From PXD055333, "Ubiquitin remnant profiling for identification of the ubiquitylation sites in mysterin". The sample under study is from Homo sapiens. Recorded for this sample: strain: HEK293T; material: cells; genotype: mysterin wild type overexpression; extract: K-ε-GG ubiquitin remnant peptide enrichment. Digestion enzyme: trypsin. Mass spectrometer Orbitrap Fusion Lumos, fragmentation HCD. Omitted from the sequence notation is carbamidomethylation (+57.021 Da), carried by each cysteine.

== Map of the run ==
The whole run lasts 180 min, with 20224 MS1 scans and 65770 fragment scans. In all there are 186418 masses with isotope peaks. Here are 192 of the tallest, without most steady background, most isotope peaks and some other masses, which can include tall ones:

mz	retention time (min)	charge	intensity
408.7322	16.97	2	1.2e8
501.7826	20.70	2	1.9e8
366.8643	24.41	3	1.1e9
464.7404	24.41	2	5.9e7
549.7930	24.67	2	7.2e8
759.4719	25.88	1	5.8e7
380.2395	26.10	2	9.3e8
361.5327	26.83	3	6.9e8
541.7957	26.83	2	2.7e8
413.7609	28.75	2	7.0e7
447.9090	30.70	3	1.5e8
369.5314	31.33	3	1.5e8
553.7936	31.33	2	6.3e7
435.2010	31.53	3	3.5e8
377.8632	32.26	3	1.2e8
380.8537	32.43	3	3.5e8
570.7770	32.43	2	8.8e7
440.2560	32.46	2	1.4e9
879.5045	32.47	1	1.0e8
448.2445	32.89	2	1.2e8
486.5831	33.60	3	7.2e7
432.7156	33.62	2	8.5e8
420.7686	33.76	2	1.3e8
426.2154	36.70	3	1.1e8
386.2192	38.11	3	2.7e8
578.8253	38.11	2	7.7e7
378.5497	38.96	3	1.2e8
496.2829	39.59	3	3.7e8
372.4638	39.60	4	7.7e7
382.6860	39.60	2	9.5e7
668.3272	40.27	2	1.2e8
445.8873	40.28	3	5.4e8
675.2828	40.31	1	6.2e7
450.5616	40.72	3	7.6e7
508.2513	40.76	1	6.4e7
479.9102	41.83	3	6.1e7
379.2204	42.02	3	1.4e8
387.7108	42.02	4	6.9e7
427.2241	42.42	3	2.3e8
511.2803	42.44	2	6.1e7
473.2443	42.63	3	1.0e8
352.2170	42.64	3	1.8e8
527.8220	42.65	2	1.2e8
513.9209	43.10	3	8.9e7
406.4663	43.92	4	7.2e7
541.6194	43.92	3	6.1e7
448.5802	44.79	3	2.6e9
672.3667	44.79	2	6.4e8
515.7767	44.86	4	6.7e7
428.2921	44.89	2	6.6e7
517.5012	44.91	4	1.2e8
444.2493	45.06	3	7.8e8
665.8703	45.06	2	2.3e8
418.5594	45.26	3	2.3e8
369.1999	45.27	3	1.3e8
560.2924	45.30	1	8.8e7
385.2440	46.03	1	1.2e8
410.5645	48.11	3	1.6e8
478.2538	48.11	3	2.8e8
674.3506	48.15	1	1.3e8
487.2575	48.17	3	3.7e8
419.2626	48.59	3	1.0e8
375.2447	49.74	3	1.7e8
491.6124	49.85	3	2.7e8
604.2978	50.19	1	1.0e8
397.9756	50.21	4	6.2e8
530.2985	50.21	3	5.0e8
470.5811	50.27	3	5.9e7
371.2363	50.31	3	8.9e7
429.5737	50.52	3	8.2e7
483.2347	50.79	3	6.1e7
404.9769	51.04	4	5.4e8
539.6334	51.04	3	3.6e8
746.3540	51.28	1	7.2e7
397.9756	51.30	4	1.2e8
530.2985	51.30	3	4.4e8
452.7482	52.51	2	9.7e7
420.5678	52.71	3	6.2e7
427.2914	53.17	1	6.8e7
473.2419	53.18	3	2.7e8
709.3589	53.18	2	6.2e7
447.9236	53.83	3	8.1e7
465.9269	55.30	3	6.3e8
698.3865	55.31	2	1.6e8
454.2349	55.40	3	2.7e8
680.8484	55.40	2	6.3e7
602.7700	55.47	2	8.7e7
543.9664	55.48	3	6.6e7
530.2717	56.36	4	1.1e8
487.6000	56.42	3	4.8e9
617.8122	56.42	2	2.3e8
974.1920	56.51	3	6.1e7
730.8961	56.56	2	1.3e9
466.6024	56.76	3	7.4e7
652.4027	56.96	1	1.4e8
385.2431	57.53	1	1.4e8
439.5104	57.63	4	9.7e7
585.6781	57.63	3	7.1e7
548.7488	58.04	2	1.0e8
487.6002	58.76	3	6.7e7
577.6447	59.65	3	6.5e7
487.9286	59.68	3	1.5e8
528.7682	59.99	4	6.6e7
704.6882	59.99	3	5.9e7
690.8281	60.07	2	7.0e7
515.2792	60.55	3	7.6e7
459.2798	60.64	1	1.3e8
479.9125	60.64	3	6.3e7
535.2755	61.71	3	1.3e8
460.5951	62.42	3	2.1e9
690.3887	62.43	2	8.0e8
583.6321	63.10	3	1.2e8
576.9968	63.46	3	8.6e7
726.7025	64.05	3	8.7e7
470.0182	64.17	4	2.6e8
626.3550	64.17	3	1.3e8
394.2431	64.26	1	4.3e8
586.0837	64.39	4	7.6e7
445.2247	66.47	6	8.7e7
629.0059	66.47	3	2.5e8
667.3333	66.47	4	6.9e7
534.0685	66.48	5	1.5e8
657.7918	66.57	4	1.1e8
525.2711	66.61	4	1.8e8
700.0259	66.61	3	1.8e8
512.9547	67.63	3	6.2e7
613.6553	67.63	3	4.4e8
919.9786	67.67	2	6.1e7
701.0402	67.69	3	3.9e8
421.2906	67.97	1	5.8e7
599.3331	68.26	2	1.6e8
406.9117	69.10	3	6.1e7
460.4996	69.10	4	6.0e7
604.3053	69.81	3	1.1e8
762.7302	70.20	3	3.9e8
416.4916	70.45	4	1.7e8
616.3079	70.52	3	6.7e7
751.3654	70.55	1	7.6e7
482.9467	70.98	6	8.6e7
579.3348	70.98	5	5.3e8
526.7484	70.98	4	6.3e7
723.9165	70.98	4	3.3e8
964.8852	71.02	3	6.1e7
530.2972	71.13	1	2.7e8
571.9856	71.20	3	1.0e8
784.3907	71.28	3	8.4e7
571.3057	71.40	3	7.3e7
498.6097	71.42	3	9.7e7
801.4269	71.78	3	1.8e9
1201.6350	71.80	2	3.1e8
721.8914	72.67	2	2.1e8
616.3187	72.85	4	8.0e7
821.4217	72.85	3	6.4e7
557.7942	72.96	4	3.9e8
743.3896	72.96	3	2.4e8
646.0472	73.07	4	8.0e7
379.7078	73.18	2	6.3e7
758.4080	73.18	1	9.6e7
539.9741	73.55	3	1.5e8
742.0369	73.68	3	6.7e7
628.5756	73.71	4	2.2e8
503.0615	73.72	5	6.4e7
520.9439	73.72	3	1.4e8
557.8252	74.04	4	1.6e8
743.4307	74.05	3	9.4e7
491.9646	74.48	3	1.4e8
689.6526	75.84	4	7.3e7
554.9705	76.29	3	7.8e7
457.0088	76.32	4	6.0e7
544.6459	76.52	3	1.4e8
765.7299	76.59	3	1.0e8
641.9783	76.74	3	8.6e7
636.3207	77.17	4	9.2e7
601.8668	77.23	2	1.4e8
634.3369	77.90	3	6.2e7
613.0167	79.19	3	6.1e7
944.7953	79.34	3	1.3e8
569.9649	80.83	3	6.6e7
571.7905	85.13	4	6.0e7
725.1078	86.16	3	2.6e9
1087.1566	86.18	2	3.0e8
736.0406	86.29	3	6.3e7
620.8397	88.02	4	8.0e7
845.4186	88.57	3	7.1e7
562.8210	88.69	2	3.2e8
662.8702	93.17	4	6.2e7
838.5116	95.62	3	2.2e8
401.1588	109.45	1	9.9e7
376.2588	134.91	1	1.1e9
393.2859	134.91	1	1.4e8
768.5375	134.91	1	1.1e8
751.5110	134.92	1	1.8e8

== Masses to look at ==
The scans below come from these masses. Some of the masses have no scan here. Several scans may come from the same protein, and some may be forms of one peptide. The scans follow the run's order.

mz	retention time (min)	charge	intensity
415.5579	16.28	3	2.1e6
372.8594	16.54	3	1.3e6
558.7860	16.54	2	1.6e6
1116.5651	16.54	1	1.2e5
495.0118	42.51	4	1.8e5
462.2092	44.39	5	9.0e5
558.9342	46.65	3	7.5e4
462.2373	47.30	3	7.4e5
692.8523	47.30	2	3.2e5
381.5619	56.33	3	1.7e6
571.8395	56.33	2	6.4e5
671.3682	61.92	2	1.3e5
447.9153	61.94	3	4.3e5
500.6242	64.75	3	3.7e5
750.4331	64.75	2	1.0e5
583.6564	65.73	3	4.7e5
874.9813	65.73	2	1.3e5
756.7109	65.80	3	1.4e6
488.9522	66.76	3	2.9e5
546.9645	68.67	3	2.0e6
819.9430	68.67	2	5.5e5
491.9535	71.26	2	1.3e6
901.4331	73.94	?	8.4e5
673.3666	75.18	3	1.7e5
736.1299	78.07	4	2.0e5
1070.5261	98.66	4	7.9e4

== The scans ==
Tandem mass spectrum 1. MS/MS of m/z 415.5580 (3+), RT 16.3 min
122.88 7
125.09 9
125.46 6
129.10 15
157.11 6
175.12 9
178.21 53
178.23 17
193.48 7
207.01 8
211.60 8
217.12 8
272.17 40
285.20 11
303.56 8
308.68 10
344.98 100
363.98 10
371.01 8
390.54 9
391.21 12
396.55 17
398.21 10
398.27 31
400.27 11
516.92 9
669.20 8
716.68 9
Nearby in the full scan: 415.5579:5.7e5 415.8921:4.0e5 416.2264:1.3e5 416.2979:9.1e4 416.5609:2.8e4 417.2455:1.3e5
Best hit: KK(gg)EESEKPR 80%; else KKEESEK(gg)PR 10%; else K(gg)KEESEKPR 5%
The fragments leave the site open.
From: Chromobox protein homolog 1 (CBX1, P83916)
Fragment annotation (best match): y1-H2O (157.11), y1 (175.12), y2 (272.17), y5++ (308.68), y3 (400.27)

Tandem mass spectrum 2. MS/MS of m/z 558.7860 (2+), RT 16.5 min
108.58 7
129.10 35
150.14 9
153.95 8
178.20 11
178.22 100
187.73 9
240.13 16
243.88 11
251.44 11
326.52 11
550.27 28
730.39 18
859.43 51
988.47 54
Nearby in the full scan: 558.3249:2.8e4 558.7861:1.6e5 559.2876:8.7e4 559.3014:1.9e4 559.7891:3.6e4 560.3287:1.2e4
Best hit: KEESEK(gg)PR 90%
From: Chromobox protein homolog 1 (CBX1, P83916)
Fragment annotation: b2-H2O (240.13), parent-NH3++ (550.27), y5 (730.39), y6 (859.43), y7 (988.47)

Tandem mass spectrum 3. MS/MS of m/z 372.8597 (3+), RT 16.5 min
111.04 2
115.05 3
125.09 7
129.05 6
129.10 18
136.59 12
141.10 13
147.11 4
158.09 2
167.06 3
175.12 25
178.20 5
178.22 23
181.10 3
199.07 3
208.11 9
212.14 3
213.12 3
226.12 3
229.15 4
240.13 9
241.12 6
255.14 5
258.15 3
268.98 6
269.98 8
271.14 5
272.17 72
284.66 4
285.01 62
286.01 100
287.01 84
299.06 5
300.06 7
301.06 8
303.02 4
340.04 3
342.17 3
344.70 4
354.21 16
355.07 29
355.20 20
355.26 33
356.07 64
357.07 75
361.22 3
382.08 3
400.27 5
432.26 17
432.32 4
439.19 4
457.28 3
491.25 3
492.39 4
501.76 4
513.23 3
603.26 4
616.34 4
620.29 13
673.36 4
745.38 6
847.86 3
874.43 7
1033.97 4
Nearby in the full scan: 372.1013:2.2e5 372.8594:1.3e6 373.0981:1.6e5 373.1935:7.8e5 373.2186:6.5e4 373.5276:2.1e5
Best hit: KEESEK(gg)PR 65%; else K(gg)EESEKPR 35%
The fragments leave the site open.
From: Chromobox protein homolog 1 (CBX1, P83916)
Fragment annotation (best match): y2++ (136.59), y1-NH3 (158.09), y1 (175.12), b2-H2O (240.13), b2-NH3 (241.12), y2-NH3 (255.14), b2 (258.15), y2 (272.17), b5 (603.26)

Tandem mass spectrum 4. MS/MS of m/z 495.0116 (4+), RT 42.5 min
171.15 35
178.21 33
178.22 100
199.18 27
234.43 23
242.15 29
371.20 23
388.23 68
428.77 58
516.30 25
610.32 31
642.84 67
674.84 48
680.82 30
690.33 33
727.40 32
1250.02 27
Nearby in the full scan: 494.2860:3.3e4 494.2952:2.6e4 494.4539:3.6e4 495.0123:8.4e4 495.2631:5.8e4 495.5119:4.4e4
Best hit: LQVK(gg)QNQHEELQNVR 90%
From: Atlastin-2 (ATL2, Q8NHH9)
Fragment annotation: b2 (242.15), y3-NH3 (371.20), y3 (388.23), y4 (516.30), b9++ (610.32), b10++ (674.84)

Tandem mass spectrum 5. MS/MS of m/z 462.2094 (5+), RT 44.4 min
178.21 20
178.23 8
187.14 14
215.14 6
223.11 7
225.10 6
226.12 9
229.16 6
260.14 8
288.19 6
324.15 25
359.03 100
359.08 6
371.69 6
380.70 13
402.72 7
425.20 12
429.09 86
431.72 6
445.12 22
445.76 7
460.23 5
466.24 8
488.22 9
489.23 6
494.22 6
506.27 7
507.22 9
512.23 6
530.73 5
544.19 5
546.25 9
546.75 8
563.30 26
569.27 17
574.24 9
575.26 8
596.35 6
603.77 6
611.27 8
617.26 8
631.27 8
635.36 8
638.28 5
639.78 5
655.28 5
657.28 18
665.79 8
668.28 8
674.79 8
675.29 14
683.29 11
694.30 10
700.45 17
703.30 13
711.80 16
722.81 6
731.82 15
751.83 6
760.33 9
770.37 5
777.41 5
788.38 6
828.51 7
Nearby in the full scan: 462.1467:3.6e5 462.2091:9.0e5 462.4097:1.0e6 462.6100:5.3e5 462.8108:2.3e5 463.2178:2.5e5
Best hit: LTWHSYPSEDDDKKDDK(gg)N 60%; else LTWHSYPSEDDDKK(gg)DDKN 15%; else LTWHSYPSEDDDK(gg)KDDKN 15%
The fragments leave the site open.
From: Chromobox protein homolog 1 (CBX1, P83916)
Fragment annotation (best match): a2 (187.14), b2 (215.14), y12+++ (507.22), y8++ (546.25), y9++ (603.77), b11-H2O++ (657.28), y10++ (668.28), y11++ (711.80), y12++ (760.33), b6-H2O (770.37), b6 (788.38)

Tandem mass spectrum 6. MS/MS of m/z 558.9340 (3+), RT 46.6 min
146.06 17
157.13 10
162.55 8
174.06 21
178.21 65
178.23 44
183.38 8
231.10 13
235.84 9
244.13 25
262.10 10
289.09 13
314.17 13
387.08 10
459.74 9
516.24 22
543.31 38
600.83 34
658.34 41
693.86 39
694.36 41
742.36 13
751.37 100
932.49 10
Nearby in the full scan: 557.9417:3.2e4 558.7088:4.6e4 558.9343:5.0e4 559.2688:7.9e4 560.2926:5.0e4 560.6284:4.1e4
Best hit: (ac)-MDADDSRAPK(gg)GSLR 90%
From: ATP-dependent 6-phosphofructokinase, platelet type (PFKP, Q01813)
Fragment annotation: a1 (146.06), b1 (174.06), b2 (289.09), y9++ (543.31), y10++ (600.83), y11++ (658.34), y12++ (693.86), y12++ iso1 (694.36), y13-H2O++ (742.36), y13++ (751.37)

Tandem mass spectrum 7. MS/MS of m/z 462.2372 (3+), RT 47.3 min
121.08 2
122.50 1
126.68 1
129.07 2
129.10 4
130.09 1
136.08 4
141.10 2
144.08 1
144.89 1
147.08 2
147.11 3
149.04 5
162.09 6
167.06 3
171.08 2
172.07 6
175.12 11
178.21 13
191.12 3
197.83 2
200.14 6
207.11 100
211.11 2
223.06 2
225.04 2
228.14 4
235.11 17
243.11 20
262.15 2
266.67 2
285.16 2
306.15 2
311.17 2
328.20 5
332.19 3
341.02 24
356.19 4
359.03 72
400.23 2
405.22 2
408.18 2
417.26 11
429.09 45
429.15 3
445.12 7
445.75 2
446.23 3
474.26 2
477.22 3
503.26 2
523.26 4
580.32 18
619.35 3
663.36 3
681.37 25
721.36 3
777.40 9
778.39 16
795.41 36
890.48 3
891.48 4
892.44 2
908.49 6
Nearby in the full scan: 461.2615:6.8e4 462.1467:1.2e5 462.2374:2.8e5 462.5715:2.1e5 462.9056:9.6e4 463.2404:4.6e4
Best hit: SFAGNLNTYK(gg)R 99%
From: ATP-dependent 6-phosphofructokinase, platelet type (PFKP, Q01813)
Fragment annotation: int(AG) (129.07), immonium Y (136.08), int(GN) (172.07), y1 (175.12), int(NL-CO) (200.14), a2 (207.11), int(NL) (228.14), b2 (235.11), int(AGN) (243.11), int(GNL) (285.16), b3 (306.15), y4-H2O++ (332.19), int(AGNL) (356.19), y2-NH3 (400.23), y2 (417.26), y6-H2O++ (445.75), y6-NH3++ (446.23), b5 (477.22), y7-NH3++ (503.26), y3 (580.32), y4-H2O (663.36), y4 (681.37), y5-H2O (777.40), y5-NH3 (778.39), y5 (795.41), y6-H2O (890.48), y6-NH3 (891.48), y6 (908.49)

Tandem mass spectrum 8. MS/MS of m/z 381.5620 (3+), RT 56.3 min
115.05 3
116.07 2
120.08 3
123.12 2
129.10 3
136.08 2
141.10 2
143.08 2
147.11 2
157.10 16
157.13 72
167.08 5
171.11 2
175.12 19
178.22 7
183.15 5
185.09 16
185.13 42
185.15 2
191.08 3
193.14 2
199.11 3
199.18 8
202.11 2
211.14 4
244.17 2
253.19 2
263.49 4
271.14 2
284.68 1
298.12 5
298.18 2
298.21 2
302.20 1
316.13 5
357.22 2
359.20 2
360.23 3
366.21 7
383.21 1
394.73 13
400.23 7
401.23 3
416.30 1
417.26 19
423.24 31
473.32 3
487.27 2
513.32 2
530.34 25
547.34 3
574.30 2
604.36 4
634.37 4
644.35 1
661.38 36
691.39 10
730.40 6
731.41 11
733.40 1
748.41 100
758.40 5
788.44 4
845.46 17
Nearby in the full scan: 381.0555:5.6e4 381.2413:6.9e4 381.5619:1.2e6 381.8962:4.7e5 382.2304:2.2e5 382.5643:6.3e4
Best hit: ALLPSMIK(gg)R 99%
From: Dehydrogenase/reductase SDR family member 7B (DHRS7B, Q6IAN0)
Fragment annotation: int(PS-CO) (157.10), a2 (157.13), int(PS-H2O) (167.08), y1 (175.12), int(LP-CO) (183.15), int(PS) (185.09), b2 (185.13), int(LP) (211.14), int(PSM-H2O) (298.12), b3 (298.21), int(PSM) (316.13), y2-NH3 (400.23), y2 (417.26), y6++ (423.24), y3-NH3 (513.32), y3 (530.34), int(SMIK(gg)) (574.30), y4-NH3 (644.35), y4 (661.38), y5-H2O (730.40), y5 (748.41), y6 (845.46)

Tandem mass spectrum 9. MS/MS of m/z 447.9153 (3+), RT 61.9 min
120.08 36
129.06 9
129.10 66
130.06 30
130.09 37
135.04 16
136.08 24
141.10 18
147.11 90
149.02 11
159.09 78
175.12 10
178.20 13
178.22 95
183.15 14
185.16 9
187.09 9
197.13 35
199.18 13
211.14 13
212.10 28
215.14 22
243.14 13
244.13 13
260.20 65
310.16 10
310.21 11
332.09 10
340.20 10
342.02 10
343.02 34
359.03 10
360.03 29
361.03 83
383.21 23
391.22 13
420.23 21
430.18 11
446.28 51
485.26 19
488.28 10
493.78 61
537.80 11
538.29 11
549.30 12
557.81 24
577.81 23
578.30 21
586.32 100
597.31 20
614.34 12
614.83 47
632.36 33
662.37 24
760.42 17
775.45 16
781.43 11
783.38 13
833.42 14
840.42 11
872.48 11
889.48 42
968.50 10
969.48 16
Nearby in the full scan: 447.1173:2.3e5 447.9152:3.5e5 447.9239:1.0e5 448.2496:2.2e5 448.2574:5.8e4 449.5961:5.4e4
Best hit: IPK(gg)EQWWLK 99%
From: ATP-dependent 6-phosphofructokinase, platelet type (PFKP, Q01813) (or a close relative)
Fragment annotation: y1-H2O (129.10), y1-NH3 (130.09), y1 (147.11), immonium W (159.09), a2 (183.15), b2 (211.14), y2 (260.20), y3 (446.28), y8++ (614.83), y4 (632.36), y5 (760.42), int(PK(gg)EQW) (783.38)

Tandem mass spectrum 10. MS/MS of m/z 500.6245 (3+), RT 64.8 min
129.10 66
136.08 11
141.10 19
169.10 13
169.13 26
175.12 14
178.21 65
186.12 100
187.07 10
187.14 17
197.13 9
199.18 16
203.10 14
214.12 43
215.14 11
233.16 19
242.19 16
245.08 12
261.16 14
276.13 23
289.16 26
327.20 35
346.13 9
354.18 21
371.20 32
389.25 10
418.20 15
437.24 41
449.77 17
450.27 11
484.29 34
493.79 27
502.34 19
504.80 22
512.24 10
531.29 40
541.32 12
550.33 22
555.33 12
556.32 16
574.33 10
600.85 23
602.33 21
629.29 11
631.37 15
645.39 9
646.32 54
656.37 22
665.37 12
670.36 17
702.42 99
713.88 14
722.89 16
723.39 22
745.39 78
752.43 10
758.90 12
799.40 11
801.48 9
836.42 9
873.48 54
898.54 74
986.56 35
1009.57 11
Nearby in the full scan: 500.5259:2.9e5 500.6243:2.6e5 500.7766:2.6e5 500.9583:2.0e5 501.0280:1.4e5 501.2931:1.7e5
Best hit: NVIFQPVAELK(gg)K 95%
From: ATP-dependent 6-phosphofructokinase, platelet type (PFKP, Q01813)
Fragment annotation: y1-H2O (129.10), a2 (186.12), b2 (214.12), b3 (327.20), y2 (389.25), y7++ (449.77), y3 (502.34), y8-H2O++ (504.80), b5 (602.33), y4 (631.37), y5 (702.42), int(PVAELK(gg)) (752.43), y6 (801.48), y7 (898.54), y8-NH3 (1009.57)

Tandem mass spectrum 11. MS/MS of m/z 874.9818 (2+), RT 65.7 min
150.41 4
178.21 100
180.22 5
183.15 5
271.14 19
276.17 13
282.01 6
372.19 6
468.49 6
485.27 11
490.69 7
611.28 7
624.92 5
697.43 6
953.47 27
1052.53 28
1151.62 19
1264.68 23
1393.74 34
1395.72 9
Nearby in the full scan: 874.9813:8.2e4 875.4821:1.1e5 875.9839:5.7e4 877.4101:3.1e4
Best hit: IK(gg)ELVVTQLGYDTR 99%
From: ATP-dependent 6-phosphofructokinase, platelet type (PFKP, Q01813)
Fragment annotation: y2 (276.17), b3 (485.27), y5 (611.28), b5 (697.43), y8 (953.47), y9 (1052.53), y10 (1151.62), y11 (1264.68), y12 (1393.74)

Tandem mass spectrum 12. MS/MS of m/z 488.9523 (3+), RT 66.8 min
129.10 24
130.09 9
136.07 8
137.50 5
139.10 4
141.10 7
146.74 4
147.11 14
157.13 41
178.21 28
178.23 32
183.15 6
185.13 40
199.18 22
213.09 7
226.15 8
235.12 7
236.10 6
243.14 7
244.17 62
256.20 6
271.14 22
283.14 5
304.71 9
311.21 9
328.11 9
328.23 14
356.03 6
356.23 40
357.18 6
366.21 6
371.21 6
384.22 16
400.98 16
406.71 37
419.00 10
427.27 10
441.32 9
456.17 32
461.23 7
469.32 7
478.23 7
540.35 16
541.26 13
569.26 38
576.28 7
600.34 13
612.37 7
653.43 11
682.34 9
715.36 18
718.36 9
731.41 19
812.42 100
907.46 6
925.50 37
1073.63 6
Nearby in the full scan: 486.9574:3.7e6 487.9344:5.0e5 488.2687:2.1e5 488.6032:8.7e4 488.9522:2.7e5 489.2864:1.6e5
Best hit: LAIK(gg)LPDDQIPK 99%
From: ATP-dependent 6-phosphofructokinase, platelet type (PFKP, Q01813)
Fragment annotation: y1-H2O (129.10), y1-NH3 (130.09), y1 (147.11), a2 (157.13), b2 (185.13), int(PD) (213.09), y2-H2O (226.15), y2 (244.17), int(PDD) (328.11), int(IK(gg)-CO) (328.23), int(IK(gg)) (356.23), int(DQI) (357.18), y7++ (406.71), int(PDDQ) (456.17), b4 (540.35), int(PDDQI) (569.26), y5 (600.34), b5 (653.43), y6 (715.36), y7 (812.42), y8 (925.50)

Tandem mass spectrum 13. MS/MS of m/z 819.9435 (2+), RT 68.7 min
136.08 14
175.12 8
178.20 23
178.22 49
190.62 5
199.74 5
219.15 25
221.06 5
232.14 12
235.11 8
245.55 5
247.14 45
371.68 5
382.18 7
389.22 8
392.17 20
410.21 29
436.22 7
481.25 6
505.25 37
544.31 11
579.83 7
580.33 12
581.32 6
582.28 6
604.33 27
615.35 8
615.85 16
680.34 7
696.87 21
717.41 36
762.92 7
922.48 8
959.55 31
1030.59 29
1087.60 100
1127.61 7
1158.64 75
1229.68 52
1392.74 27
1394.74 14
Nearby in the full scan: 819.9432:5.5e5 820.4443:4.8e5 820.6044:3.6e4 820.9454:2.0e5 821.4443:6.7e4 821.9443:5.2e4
Best hit: VFYAAGAK(gg)LVLCGR 99%
From: Dehydrogenase/reductase SDR family member 7B (DHRS7B, Q6IAN0)
Fragment annotation: immonium Y (136.08), y1 (175.12), a2 (219.15), y2 (232.14), int(YA) (235.11), b2 (247.14), int(FYA) (382.18), y3 (392.17), b3 (410.21), b4 (481.25), y4 (505.25), y9++ (544.31), y10++ (579.83), y5 (604.33), y11++ (615.35), b11-NH3++ (615.85), b7 (680.34), y12++ (696.87), y6 (717.41), b8 (922.48), y7 (959.55), y8 (1030.59), y9 (1087.60), y10 (1158.64), y11 (1229.68), y12 (1392.74)

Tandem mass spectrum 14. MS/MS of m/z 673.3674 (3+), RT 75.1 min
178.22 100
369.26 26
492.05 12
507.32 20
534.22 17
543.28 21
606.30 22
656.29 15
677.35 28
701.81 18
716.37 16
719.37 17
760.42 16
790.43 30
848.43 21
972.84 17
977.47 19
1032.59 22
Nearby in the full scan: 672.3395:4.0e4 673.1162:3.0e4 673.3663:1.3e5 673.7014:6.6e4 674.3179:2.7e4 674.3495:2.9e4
Best hit: RVLPGK(gg)YLEEIATQMR 90%
From: ATP-dependent 6-phosphofructokinase, platelet type (PFKP, Q01813)
Fragment annotation: b3 (369.26), y5 (606.30), y7 (848.43), y8 (977.47)

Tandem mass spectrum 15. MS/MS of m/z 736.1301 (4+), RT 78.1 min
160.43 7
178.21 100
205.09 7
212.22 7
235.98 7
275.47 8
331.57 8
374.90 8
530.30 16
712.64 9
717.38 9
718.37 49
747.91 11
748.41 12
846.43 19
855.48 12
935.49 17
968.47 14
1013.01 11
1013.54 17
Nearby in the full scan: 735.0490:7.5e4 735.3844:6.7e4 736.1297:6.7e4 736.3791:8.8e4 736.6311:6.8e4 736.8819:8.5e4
Best hit: FLEHLSGAGK(gg)AIGVLTSGGDAQGMNAAVR 60%; else anything else 40%
From: ATP-dependent 6-phosphofructokinase, platelet type (PFKP, Q01813), if the peptide is right
Fragment annotation: y5 (530.30), y7 (718.37), b14++ (747.91), y8 (846.43), b20++ (1013.01)

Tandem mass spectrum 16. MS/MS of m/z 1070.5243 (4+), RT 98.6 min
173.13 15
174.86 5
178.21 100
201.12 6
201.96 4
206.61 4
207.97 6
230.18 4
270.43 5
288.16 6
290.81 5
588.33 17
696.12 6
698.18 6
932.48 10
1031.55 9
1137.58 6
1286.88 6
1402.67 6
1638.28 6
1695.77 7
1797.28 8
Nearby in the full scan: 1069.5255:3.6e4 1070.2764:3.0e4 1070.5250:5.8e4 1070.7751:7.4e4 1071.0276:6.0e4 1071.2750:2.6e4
Best hit: TVSLCDITITQMLEEDSNQGHLIGDFSK(gg)VCALPTVSGK as its M+1 isotope 60%; else anything else 40%
From: M-phase inducer phosphatase 3 (CDC25C, P30307), if the peptide is right
Fragment annotation: a2 (173.13), b2 (201.12), b3 (288.16), y6 (588.33), y9 (932.48), y10 (1031.55), y29++ (1638.28)

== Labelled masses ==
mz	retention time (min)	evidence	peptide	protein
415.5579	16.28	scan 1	KK(gg)EESEKPR (site uncertain)	CBX1
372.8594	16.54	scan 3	KEESEK(gg)PR (site uncertain)	CBX1
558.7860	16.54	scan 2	KEESEK(gg)PR	CBX1
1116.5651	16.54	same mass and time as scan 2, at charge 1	KEESEK(gg)PR	CBX1
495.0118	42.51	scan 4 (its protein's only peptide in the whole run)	LQVK(gg)QNQHEELQNVR	ATL2 (rests on one peptide)
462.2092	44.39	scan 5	LTWHSYPSEDDDKKDDK(gg)N (site uncertain)	CBX1
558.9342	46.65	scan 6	(ac)-MDADDSRAPK(gg)GSLR	PFKP
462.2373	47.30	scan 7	SFAGNLNTYK(gg)R	PFKP
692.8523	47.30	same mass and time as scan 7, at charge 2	SFAGNLNTYK(gg)R	PFKP
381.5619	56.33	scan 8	ALLPSMIK(gg)R	DHRS7B
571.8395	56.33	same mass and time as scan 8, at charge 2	ALLPSMIK(gg)R	DHRS7B
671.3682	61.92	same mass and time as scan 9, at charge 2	IPK(gg)EQWWLK	PFKP (or a close relative)
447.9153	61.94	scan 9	IPK(gg)EQWWLK	PFKP (or a close relative)
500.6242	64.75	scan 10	NVIFQPVAELK(gg)K	PFKP
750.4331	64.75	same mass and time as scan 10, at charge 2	NVIFQPVAELK(gg)K	PFKP
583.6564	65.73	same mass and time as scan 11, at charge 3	IK(gg)ELVVTQLGYDTR	PFKP
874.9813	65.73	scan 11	IK(gg)ELVVTQLGYDTR	PFKP
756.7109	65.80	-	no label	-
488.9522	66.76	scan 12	LAIK(gg)LPDDQIPK	PFKP
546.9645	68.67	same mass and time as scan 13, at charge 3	VFYAAGAK(gg)LVLCGR	DHRS7B
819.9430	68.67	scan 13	VFYAAGAK(gg)LVLCGR	DHRS7B
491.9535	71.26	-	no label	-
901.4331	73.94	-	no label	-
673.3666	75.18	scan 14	RVLPGK(gg)YLEEIATQMR	PFKP
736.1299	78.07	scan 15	FLEHLSGAGK(gg)AIGVLTSGGDAQGMNAAVR (uncertain)	PFKP, if the peptide is right
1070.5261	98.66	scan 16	TVSLCDITITQMLEEDSNQGHLIGDFSK(gg)VCALPTVSGK as its M+1 isotope (uncertain)	CDC25C, if the peptide is right

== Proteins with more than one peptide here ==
- Scans 1, 2, 3 and 5: 3 peptides of Chromobox protein homolog 1 (CBX1, P83916). These scans cover residues 103-111 and 168-185 of its 185 residues.
- Scans 6, 7, 9, 10, 11, 12 and 14: 7 peptides of ATP-dependent 6-phosphofructokinase, platelet type (PFKP, Q01813). These scans cover residues 1-14, 288-301, 386-408, 481-496, 726-737 and 745-753 of its 784 residues. 1 of the peptides could also come from a close relative. Scan 15 may belong here too.
- Scans 8 and 13: 2 peptides of Dehydrogenase/reductase SDR family member 7B (DHRS7B, Q6IAN0). These scans cover residues 71-84 and 176-184 of its 325 residues.